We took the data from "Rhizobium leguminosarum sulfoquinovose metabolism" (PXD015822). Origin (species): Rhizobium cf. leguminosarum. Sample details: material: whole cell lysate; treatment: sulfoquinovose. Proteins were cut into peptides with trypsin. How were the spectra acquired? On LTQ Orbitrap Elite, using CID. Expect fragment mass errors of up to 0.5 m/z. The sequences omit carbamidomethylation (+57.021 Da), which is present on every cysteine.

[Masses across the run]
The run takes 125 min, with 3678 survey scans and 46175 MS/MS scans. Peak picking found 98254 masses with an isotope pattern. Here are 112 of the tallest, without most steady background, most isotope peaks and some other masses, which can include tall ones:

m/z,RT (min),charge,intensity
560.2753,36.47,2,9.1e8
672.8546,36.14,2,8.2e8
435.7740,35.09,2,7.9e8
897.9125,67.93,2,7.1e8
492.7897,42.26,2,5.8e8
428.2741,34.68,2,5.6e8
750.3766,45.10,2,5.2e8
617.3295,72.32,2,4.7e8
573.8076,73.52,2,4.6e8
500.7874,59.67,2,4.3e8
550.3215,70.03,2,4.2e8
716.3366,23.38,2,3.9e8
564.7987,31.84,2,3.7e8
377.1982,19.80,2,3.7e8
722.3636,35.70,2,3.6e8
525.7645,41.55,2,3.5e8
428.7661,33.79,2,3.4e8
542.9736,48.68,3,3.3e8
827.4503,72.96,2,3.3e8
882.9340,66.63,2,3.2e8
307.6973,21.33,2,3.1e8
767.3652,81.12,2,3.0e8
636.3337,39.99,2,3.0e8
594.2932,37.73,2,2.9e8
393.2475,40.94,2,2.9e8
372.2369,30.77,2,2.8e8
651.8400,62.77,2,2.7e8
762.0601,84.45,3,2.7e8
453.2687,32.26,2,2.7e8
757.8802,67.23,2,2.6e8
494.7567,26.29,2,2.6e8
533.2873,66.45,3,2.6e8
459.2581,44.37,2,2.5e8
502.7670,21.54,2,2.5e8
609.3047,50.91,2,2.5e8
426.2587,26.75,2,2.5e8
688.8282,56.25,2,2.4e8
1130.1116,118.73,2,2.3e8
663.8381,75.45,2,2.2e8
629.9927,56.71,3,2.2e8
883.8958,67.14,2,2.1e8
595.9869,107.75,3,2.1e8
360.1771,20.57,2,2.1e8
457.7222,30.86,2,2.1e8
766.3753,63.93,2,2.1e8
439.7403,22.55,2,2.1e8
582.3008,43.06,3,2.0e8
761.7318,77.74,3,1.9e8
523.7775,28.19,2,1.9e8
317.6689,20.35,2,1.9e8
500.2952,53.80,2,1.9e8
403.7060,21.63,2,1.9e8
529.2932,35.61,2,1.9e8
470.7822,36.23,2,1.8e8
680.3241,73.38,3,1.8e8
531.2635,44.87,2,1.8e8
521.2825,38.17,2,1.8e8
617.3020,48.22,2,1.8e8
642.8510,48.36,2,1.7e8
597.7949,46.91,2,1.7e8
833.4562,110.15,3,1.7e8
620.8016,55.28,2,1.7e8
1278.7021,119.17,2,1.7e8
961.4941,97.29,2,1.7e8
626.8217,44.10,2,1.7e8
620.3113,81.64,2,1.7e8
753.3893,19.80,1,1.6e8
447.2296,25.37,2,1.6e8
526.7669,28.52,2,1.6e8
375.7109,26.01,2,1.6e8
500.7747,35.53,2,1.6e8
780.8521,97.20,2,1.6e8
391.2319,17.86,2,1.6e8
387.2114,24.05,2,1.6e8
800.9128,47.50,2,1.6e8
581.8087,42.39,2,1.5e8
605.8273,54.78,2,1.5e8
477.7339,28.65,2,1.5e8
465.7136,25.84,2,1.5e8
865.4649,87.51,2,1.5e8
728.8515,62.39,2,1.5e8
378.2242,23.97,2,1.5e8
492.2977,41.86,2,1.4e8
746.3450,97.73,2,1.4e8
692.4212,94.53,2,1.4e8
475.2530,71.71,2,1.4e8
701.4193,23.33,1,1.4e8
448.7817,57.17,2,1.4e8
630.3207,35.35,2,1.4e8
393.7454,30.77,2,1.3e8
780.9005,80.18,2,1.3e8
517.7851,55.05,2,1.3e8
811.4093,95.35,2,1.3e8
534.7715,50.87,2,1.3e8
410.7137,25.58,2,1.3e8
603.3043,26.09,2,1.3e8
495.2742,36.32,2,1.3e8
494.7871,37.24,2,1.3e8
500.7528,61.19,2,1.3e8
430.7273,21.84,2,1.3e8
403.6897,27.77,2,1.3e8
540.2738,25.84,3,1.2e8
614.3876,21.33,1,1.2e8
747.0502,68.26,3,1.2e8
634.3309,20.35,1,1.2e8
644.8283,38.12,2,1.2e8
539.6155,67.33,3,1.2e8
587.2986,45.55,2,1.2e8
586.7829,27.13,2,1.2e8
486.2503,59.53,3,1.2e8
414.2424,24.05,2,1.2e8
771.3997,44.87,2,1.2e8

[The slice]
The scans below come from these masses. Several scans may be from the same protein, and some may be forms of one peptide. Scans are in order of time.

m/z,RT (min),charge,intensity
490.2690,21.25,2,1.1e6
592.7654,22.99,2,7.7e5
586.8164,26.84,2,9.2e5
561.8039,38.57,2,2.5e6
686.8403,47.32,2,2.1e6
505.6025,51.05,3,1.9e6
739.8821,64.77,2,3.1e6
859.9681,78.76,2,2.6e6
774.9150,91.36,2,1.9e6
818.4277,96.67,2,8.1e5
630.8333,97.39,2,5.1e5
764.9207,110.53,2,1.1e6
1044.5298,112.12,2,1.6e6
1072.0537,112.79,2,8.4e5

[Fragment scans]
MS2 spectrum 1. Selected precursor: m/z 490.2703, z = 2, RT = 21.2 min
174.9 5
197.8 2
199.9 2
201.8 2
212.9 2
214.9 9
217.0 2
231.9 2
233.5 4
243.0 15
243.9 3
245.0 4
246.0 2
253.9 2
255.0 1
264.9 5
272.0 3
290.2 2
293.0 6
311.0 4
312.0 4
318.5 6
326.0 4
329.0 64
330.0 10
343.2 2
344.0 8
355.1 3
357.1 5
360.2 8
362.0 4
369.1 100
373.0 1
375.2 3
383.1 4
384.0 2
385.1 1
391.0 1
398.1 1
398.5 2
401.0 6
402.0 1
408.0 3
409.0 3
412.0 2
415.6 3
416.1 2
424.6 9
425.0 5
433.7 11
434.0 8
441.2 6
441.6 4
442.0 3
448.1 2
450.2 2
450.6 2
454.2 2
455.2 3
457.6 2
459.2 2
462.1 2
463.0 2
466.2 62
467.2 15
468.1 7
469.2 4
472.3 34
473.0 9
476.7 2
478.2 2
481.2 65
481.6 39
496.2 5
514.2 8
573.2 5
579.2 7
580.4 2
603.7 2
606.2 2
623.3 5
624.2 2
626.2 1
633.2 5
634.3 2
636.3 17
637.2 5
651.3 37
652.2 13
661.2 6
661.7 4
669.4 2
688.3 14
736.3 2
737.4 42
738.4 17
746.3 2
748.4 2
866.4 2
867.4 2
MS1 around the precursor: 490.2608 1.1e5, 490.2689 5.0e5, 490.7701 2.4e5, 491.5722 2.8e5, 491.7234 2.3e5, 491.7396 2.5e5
Suggested sequence: LETGIHPGR [99%]
Ions assigned: 174.9: y1, 329.0: y3, 466.2: y4, 579.2: y5, 636.3: y6, 737.4: y7, 369.1: y7^2, 433.7: y8^2, 243.0: b2, 344.0: b3, 401.0: b4, 514.2: b5, 651.3: b6, 311.0: y3-18, 360.2: y7-18^2, 424.6: y8-18^2, 383.1: b4-18, 496.2: b5-18, 633.2: b6-18, 623.3: a6, 214.9: y2-17 or a2, 481.2: p-18^2, 402.0: b4 isotope, 467.2: y4 isotope, 580.4: y5 isotope, 634.3: b6-18 isotope, 637.2: y6 isotope, 652.2: b6 isotope, 738.4: y7 isotope

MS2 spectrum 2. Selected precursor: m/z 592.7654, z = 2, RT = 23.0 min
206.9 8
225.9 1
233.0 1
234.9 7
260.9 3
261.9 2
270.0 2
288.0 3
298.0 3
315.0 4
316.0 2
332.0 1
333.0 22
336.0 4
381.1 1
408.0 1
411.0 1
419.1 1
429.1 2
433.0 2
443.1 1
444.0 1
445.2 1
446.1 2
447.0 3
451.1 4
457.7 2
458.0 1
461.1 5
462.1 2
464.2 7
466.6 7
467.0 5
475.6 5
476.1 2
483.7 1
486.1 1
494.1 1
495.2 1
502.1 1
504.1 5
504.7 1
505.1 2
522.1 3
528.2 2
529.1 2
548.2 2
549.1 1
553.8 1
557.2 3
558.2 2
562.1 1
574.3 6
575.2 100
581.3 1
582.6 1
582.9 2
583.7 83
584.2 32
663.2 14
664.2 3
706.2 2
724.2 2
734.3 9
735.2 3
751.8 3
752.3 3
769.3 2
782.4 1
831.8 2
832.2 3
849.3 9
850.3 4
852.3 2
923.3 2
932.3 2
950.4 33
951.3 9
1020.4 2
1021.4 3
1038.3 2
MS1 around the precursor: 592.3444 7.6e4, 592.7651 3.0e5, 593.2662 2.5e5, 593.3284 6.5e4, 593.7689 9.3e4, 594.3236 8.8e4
Suggested sequence: YATDAAMQADK [99%]
Ions assigned: 333.0: y3, 461.1: y4, 663.2: y6, 734.3: y7, 849.3: y8, 950.4: y9, 475.6: y9^2, 234.9: b2, 336.0: b3, 451.1: b4, 522.1: b5, 724.2: b7, 1038.3: b10, 315.0: y3-18, 574.3: y5-18, 832.2: y8-17, 433.0: b4-18, 504.1: b5-18, 575.2: b6-18 or y5-17, 583.7: p-18^2, 462.1: y4 isotope, 664.2: y6 isotope, 735.2: y7 isotope, 850.3: y8 isotope, 951.3: y9 isotope

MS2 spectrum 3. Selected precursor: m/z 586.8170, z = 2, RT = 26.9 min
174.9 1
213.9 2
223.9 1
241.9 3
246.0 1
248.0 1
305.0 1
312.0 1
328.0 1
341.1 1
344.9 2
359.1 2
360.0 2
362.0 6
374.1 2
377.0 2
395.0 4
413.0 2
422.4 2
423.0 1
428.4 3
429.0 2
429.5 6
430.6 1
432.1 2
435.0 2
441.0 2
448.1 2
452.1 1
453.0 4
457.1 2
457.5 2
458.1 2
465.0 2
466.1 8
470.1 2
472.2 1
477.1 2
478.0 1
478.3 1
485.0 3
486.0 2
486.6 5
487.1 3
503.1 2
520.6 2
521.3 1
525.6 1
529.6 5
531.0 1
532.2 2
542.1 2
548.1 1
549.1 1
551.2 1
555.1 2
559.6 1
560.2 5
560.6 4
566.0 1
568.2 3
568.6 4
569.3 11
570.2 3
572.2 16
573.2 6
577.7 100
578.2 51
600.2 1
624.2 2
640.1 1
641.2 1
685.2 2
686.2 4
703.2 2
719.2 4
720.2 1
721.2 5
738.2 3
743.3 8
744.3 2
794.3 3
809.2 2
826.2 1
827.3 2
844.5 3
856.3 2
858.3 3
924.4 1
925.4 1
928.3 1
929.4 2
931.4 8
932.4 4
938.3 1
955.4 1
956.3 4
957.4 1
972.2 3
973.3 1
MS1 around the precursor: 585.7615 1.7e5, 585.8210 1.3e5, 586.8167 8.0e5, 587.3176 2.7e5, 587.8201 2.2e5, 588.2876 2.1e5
Suggested sequence: QISTGNPIGSAK [65%]; else QISTGNPLGSAK [30%]
Ions assigned under the best match: 362.0: y4, 572.2: y6, 686.2: y7, 743.3: y8, 844.5: y9, 931.4: y10, 466.1: y10^2, 487.1: b5, 413.0: b4-17, 794.3: b8-17, 577.7: p-18^2, 744.3: y8 isotope, 932.4: y10 isotope

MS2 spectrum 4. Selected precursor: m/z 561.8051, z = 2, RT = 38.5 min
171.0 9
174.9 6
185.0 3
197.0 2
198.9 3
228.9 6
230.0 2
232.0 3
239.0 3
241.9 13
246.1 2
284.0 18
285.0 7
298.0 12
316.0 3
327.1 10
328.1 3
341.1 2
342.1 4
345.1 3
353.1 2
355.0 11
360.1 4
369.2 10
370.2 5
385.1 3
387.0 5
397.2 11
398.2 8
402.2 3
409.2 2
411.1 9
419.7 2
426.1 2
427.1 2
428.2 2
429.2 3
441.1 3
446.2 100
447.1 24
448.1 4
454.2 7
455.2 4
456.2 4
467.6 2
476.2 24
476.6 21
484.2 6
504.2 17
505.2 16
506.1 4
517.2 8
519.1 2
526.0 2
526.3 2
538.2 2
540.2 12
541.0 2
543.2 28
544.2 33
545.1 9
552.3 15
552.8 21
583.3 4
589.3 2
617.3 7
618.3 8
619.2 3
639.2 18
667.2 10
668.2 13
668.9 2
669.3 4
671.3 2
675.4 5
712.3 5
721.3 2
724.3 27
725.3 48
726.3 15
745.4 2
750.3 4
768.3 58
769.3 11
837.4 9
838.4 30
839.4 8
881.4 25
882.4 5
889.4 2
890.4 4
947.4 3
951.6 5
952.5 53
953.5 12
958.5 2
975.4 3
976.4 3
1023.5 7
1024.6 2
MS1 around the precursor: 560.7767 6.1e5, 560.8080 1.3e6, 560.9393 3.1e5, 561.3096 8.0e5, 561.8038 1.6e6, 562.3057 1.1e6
Suggested sequence: VAAIEVEYTK [99%]
Ions assigned: 411.1: y3, 540.2: y4, 639.2: y5, 768.3: y6, 881.4: y7, 952.5: y8, 476.6: y8^2, 1023.5: y9, 171.0: b2, 355.0: b4, 484.2: b5, 583.3: b6, 712.3: b7, 750.3: y6-18, 958.5: b9-18, 327.1: a4, 552.8: p-18^2, 769.3: y6 isotope, 882.4: y7 isotope, 953.5: y8 isotope, 1024.6: y9 isotope

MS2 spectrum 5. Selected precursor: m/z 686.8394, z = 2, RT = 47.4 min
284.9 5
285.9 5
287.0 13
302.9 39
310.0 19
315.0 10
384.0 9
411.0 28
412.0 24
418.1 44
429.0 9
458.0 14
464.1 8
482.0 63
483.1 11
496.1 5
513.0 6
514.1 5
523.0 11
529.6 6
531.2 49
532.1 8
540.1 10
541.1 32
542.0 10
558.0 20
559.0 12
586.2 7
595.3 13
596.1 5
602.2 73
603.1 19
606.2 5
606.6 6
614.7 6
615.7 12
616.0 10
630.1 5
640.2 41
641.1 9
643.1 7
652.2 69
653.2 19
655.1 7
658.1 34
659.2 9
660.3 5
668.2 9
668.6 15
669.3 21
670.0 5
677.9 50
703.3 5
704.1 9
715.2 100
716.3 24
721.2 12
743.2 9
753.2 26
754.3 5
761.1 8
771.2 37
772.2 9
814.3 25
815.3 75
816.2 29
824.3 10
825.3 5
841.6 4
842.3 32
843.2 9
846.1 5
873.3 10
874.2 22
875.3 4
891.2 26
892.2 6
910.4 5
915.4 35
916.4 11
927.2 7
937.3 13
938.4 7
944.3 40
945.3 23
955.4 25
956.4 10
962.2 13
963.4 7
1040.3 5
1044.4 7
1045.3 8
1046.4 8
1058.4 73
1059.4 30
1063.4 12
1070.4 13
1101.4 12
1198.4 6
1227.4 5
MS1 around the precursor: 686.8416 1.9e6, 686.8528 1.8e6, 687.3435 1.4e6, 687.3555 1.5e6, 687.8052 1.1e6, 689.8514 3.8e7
Suggested sequence: SGGLNEYGIATYK [99%]
Ions assigned: 310.0: y2, 482.0: y4, 595.3: y5, 652.2: y6, 815.3: y7, 944.3: y8, 1058.4: y9, 529.6: y9^2, 586.2: y10^2, 614.7: y11^2, 315.0: b4, 429.0: b5, 558.0: b6, 721.2: b7, 891.2: b9, 962.2: b10, 1063.4: b11, 927.2: y8-17, 1040.3: y9-18, 540.1: b6-18, 541.1: b6-17, 704.1: b7-17, 761.1: b8-17, 873.3: b9-18, 874.2: b9-17, 1045.3: b11-18, 1046.4: b11-17, 287.0: a4, 1198.4: a12, 411.0: b5-18 or y3, 677.9: p-18^2, 483.1: y4 isotope, 542.0: b6-17 isotope, 596.1: y5 isotope, 653.2: y6 isotope, 816.2: y7 isotope, 875.3: b9-17 isotope, 892.2: b9 isotope, 963.4: b10 isotope, 1059.4: y9 isotope

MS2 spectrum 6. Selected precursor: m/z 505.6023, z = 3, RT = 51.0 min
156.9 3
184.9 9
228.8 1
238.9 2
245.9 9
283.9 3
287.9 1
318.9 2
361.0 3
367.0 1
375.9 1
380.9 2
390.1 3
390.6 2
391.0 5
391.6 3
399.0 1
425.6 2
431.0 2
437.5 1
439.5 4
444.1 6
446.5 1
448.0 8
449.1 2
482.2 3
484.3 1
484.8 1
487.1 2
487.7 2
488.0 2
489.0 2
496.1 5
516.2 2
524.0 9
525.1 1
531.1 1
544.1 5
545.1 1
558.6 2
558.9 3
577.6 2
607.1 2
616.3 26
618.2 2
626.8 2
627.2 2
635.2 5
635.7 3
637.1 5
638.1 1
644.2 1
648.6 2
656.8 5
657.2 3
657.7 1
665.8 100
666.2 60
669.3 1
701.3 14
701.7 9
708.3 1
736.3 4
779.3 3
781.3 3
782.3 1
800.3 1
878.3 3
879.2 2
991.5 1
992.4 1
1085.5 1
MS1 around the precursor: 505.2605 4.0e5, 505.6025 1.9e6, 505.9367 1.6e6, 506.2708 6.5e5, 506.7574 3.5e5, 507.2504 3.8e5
Suggested sequence: LAVN(deam)GHSVVIYDAR [90%]
Ions assigned: 245.9: y2, 361.0: y3, 524.0: y4, 637.1: y5, 318.9: y5^2, 736.3: y6, 558.6: y10^2, 616.3: y11^2, 665.8: y12^2, 701.3: y13^2, 184.9: b2, 283.9: b3, 779.3: b8, 390.1: b8^2, 878.3: b9, 439.5: b9^2, 496.1: b10^2, 635.2: b12^2, 656.8: y12-18^2, 487.1: b10-18^2, 525.1: y4 isotope, 638.1: y5 isotope, 879.2: b9 isotope

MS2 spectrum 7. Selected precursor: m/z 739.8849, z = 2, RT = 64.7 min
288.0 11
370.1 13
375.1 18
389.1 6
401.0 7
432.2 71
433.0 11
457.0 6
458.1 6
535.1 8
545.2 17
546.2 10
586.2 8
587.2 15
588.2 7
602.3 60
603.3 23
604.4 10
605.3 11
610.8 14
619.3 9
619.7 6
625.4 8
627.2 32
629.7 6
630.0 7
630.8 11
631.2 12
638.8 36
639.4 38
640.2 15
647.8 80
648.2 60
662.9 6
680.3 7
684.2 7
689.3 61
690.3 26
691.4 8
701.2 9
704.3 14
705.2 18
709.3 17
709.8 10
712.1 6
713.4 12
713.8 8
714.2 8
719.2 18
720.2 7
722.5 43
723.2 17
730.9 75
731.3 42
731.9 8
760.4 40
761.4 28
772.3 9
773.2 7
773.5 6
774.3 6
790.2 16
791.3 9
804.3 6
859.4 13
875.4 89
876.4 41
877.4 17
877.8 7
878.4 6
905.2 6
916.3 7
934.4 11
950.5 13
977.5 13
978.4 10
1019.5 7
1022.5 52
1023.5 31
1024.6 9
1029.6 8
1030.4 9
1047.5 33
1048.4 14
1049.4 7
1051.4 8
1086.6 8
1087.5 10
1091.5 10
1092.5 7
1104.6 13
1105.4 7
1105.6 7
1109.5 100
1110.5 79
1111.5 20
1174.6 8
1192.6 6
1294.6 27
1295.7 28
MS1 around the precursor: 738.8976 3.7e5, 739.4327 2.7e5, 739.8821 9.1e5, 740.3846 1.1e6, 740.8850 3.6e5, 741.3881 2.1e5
Suggested sequence: AIGQSFDASGLGSLR [99%]
Ions assigned: 288.0: y2, 375.1: y3, 432.2: y4, 545.2: y5, 602.3: y6, 689.3: y7, 760.4: y8, 875.4: y9, 1022.5: y10, 1109.5: y11, 619.3: y12^2, 1294.6: y13, 647.8: y13^2, 704.3: y14^2, 370.1: b4, 457.0: b5, 719.2: b7, 790.2: b8, 934.4: b10, 1047.5: b11, 1104.6: b12, 1091.5: y11-18, 586.2: b6-18, 587.2: b6-17, 701.2: b7-18, 772.3: b8-18, 859.4: b9-18, 916.3: b10-18, 1029.6: b11-18, 1030.4: b11-17, 1087.5: b12-17, 1174.6: b13-17, 1019.5: a11, 730.9: p-18^2, 433.0: y4 isotope, 588.2: b6-17 isotope, 603.3: y6 isotope, 690.3: y7 isotope, 720.2: b7 isotope, 791.3: b8 isotope, 876.4: y9 isotope, 1023.5: y10 isotope, 1048.4: b11 isotope, 1105.4: b12 isotope, 1110.5: y11 isotope

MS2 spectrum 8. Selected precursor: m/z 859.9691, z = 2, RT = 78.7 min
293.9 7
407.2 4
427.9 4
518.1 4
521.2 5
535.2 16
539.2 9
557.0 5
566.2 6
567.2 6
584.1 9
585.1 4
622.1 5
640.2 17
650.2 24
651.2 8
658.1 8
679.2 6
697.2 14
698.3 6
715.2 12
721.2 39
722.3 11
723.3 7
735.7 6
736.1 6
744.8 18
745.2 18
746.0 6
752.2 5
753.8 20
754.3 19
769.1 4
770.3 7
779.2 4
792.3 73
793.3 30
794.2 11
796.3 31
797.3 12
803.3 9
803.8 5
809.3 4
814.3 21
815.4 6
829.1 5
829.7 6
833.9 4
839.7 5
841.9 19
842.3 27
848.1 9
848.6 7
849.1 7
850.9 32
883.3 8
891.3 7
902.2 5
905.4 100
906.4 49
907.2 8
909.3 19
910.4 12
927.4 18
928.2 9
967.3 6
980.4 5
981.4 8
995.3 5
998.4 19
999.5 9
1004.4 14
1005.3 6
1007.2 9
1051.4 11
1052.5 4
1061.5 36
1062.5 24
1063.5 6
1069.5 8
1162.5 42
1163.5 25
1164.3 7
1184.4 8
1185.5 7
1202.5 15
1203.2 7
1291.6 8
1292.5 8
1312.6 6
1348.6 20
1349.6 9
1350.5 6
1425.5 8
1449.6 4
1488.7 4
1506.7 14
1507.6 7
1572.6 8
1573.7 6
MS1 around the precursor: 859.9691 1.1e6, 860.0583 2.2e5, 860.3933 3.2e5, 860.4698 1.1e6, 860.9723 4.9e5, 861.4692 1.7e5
Suggested sequence: LVGTGETGVIAADQIFK [99%]
Ions assigned: 293.9: y2, 407.2: y3, 535.2: y4, 650.2: y5, 721.2: y6, 792.3: y7, 905.4: y8, 1004.4: y9, 1061.5: y10, 1162.5: y11, 1291.6: y12, 1348.6: y13, 1449.6: y14, 1506.7: y15, 753.8: y15^2, 803.3: y16^2, 557.0: b6, 658.1: b7, 715.2: b8, 814.3: b9, 927.4: b10, 998.4: b11, 1069.5: b12, 1184.4: b13, 1312.6: b14, 1425.5: b15, 1572.6: b16, 518.1: y4-17, 1488.7: y15-18, 744.8: y15-18^2, 539.2: b6-18, 640.2: b7-18, 697.2: b8-18, 796.3: b9-18, 909.3: b10-18, 980.4: b11-18, 1051.4: b12-18, 850.9: p-18^2, 651.2: y5 isotope, 698.3: b8-18 isotope, 722.3: y6 isotope, 793.3: y7 isotope, 797.3: b9-18 isotope, 815.4: b9 isotope, 906.4: y8 isotope, 910.4: b10-18 isotope, 928.2: b10 isotope, 999.5: b11 isotope, 1005.3: y9 isotope, 1052.5: b12-18 isotope, 1062.5: y10 isotope, 1163.5: y11 isotope, 1185.5: b13 isotope, 1292.5: y12 isotope, 1349.6: y13 isotope, 1507.6: y15 isotope, 1573.7: b16 isotope

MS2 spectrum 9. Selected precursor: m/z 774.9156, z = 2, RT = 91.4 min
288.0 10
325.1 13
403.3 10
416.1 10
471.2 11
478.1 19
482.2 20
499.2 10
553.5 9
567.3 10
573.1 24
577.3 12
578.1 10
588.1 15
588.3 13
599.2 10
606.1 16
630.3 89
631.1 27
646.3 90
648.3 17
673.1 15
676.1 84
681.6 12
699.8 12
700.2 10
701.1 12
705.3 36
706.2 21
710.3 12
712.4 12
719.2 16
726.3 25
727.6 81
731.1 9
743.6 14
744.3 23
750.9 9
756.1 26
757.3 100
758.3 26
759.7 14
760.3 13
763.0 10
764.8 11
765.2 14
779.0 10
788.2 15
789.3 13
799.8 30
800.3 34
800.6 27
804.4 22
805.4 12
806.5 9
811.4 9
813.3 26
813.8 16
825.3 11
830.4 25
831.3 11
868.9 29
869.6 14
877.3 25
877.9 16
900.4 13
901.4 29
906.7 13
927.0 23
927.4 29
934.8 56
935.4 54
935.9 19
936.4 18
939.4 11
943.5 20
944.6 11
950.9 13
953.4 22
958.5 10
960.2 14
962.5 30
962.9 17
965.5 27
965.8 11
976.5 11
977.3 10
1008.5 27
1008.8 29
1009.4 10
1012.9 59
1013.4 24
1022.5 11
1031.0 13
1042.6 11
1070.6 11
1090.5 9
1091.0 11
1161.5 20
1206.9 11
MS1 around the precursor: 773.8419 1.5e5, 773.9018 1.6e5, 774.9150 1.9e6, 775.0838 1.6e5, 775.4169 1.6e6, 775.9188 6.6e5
Suggested sequence: EVDYVLSIGGIEVR [98%]
Ions assigned: 403.3: y3, 573.1: y5, 630.3: y6, 743.6: y7, 830.4: y8, 943.5: y9, 1042.6: y10, 719.2: b6, 976.5: b9, 588.3: b5-18, 958.5: b9-18, 631.1: y6 isotope, 831.3: y8 isotope, 944.6: y9 isotope

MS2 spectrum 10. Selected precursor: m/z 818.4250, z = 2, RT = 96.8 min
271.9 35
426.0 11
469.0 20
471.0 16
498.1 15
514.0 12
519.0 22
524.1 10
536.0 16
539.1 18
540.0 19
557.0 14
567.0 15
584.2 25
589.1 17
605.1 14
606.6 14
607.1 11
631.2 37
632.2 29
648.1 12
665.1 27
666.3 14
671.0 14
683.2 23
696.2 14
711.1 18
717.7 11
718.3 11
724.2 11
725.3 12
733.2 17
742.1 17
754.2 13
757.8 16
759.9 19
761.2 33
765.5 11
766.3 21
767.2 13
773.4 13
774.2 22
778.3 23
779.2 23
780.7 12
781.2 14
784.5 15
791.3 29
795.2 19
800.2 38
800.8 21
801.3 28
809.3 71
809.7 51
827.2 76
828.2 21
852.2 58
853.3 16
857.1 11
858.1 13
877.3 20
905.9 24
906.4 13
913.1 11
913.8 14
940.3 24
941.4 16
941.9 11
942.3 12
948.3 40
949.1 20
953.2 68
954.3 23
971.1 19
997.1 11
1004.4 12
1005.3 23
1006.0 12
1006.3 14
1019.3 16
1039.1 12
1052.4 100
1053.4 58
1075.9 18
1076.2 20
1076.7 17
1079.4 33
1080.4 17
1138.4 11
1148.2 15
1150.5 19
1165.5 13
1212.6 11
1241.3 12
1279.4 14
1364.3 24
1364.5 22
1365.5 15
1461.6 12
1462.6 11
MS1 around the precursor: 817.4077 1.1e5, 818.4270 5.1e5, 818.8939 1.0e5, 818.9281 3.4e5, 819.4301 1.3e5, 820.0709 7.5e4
Suggested sequence: IGWNIVTGYLDSAAR [90%]; else LGWNIVTGYLDSAAR [5%]
Ions assigned under the best match: 519.0: y5, 632.2: y6, 795.2: y7, 852.2: y8, 953.2: y9, 1052.4: y10, 1165.5: y11, 1279.4: y12, 733.2: y13^2, 471.0: b4, 584.2: b5, 683.2: b6, 1004.4: b9, 1461.6: b14, 631.2: y12-18^2, 665.1: b6-18, 766.3: b7-18, 809.3: p-18^2, 853.3: y8 isotope, 954.3: y9 isotope, 1053.4: y10 isotope, 1462.6: b14 isotope

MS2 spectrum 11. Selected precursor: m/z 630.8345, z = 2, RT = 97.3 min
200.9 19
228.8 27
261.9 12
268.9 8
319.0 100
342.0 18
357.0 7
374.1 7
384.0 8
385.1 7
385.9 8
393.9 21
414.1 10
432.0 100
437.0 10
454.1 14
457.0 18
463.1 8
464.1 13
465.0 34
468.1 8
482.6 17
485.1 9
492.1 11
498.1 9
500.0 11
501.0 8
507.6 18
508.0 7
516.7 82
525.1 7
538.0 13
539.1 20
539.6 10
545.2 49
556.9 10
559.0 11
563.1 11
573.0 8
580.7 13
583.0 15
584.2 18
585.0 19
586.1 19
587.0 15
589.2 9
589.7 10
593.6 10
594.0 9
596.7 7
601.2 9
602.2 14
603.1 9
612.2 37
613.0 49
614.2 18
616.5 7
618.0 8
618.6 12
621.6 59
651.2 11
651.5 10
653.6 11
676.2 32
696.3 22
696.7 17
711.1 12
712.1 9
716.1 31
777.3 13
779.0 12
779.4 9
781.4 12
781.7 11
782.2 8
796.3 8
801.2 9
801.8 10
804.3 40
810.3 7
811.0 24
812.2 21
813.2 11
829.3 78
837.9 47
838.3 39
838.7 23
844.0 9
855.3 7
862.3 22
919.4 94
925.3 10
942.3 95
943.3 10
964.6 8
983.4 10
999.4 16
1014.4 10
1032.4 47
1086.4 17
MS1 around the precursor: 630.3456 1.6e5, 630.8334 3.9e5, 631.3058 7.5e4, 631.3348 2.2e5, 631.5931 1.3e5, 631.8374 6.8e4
Suggested sequence: DIIDQMILGSR [99%]
Ions assigned: 261.9: y2, 319.0: y3, 432.0: y4, 545.2: y5, 676.2: y6, 804.3: y7, 919.4: y8, 1032.4: y9, 516.7: y9^2, 228.8: b2, 342.0: b3, 457.0: b4, 585.0: b5, 716.1: b6, 829.3: b7, 942.3: b8, 999.4: b9, 1086.4: b10, 414.1: y4-18, 925.3: b8-17, 621.6: p-18^2, 943.3: b8 isotope

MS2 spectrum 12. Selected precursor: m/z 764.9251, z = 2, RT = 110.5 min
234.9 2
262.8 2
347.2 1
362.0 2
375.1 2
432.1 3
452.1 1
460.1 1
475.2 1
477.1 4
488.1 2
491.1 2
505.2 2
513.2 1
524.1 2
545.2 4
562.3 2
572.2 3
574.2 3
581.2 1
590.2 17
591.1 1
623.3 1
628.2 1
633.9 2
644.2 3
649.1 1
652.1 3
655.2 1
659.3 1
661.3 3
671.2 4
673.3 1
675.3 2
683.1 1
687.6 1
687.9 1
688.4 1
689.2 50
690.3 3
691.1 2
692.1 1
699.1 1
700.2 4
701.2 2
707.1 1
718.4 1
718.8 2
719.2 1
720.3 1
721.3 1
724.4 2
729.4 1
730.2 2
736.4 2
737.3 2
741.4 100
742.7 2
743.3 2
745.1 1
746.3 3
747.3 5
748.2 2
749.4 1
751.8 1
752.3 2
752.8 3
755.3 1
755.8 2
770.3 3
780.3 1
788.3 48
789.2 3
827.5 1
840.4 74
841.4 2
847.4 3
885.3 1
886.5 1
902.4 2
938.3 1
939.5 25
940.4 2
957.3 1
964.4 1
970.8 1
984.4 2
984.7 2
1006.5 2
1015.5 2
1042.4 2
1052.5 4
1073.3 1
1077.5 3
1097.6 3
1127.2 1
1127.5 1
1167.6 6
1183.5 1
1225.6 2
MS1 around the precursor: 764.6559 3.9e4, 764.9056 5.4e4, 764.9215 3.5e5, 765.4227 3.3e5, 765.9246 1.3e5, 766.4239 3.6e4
Suggested sequence: DFVDLVVPVLQER [90%]
Ions assigned: 432.1: y3, 545.2: y4, 644.2: y5, 741.4: y6, 840.4: y7, 939.5: y8, 1052.5: y9, 1167.6: y10, 362.0: b3, 477.1: b4, 590.2: b5, 689.2: b6, 788.3: b7, 984.4: b9, 1097.6: b10, 572.2: b5-18, 671.2: b6-18, 770.3: b7-18, 661.3: a6, 591.1: b5 isotope, 690.3: b6 isotope, 789.2: b7 isotope, 841.4: y7 isotope, 940.4: y8 isotope

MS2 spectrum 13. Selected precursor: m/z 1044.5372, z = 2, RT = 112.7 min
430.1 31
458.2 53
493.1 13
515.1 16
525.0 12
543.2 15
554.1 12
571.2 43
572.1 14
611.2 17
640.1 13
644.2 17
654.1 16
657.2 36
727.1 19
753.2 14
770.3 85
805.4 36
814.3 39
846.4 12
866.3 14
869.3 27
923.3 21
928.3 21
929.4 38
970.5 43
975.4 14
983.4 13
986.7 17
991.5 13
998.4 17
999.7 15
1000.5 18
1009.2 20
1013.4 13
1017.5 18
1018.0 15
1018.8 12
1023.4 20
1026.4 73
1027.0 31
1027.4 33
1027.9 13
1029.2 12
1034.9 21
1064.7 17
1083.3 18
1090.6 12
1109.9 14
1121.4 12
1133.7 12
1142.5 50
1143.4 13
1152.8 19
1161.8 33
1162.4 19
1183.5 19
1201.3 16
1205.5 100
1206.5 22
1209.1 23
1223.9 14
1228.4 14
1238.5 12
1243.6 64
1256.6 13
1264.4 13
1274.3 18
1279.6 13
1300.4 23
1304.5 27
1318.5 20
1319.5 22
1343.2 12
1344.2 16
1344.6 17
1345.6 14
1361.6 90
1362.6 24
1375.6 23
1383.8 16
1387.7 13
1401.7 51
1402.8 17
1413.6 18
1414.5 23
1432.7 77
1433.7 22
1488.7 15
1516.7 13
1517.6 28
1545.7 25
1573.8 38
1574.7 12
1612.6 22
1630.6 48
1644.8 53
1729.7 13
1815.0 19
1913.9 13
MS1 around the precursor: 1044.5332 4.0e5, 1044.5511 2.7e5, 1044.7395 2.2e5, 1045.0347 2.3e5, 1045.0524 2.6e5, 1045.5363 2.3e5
Suggested sequence: IEGENLAGVDDAVDFIAALR [99%]
Ions assigned: 430.1: y4, 805.4: y7, 975.4: y9, 1090.6: y10, 1205.5: y11, 1304.5: y12, 1361.6: y13, 1432.7: y14, 1545.7: y15, 998.4: b10, 1729.7: b17, 1913.9: b19, 1344.6: y13-17, 866.3: b9-17, 515.1: a5, 1517.6: a15, 543.2: b5 or y5, 1206.5: y11 isotope, 1345.6: y13-17 isotope, 1362.6: y13 isotope, 1433.7: y14 isotope

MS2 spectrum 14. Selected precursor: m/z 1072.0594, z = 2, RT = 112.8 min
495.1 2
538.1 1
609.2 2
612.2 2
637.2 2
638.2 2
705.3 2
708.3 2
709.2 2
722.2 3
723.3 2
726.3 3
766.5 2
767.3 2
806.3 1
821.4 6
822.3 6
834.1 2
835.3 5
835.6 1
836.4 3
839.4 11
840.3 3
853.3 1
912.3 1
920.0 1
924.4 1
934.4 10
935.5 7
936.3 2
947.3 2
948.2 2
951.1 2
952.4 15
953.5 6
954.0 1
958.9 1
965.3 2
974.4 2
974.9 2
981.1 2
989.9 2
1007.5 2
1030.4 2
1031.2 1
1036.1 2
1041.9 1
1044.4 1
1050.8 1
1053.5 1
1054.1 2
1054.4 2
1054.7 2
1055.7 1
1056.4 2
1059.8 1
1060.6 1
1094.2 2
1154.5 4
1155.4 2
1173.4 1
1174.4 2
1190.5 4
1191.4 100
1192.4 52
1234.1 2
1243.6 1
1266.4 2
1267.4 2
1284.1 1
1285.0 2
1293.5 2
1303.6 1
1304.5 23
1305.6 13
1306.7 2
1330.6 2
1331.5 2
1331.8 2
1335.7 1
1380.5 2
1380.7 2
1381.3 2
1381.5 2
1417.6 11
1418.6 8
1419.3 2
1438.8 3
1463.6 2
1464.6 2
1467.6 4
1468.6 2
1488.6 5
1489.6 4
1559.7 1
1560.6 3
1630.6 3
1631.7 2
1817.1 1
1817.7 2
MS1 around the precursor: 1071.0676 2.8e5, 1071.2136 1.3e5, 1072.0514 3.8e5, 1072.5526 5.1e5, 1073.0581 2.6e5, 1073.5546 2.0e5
Suggested sequence: unknown

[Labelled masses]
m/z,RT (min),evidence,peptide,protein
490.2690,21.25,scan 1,LETGIHPGR,dihydrouracil dehydrogenase (NAD(+)) (A0A7Y2W810)
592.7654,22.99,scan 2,YATDAAMQADK,dihydrouracil dehydrogenase (NAD(+)) (A0A7Y2W810)
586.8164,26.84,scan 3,QISTGNPIGSAK (I or L uncertain),dihydrouracil dehydrogenase (NAD(+)) (A0A7Y2W810)
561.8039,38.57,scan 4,VAAIEVEYTK,dihydrouracil dehydrogenase (NAD(+)) (A0A7Y2W810)
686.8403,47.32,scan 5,SGGLNEYGIATYK,dihydrouracil dehydrogenase (NAD(+)) (A0A7Y2W810)
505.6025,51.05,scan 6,LAVN(deam)GHSVVIYDAR,dihydrouracil dehydrogenase (NAD(+)) (A0A7Y2W810)
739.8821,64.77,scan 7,AIGQSFDASGLGSLR,dihydrouracil dehydrogenase (NAD(+)) (A0A7Y2W810)
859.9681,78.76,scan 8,LVGTGETGVIAADQIFK,dihydrouracil dehydrogenase (NAD(+)) (A0A7Y2W810)
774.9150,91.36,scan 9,EVDYVLSIGGIEVR,dihydrouracil dehydrogenase (NAD(+)) (A0A7Y2W810)
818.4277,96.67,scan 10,IGWNIVTGYLDSAAR,"N5,N10-methylene tetrahydromethanopterin reductase (A0A1B1CQB7)"
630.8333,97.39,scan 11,DIIDQMILGSR,"N5,N10-methylene tetrahydromethanopterin reductase (A0A1B1CQB7)"
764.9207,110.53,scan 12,DFVDLVVPVLQER,"N5,N10-methylene tetrahydromethanopterin reductase (A0A1B1CQB7)"
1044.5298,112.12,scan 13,IEGENLAGVDDAVDFIAALR,dihydrouracil dehydrogenase (NAD(+)) (A0A7Y2W810)
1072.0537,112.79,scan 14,no label,-

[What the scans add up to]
- Scans 1, 2, 3, 4, 5, 6, 7, 8, 9 and 13: 10 peptides of dihydrouracil dehydrogenase (NAD(+)) (HLI17_26270, A0A7Y2W810, Rhizobium laguerreae). These scans cover residues 4-12, 65-76, 120-130, 159-172, 175-187, 196-209, 244-263, 345-354 and 360-391 of its 453 residues.
- Scans 10, 11 and 12: 3 peptides of N5,N10-methylene tetrahydromethanopterin reductase (BA011_39590, A0A1B1CQB7, Rhizobium leguminosarum). These scans cover residues 129-143, 355-365 and 405-417 of its 452 residues.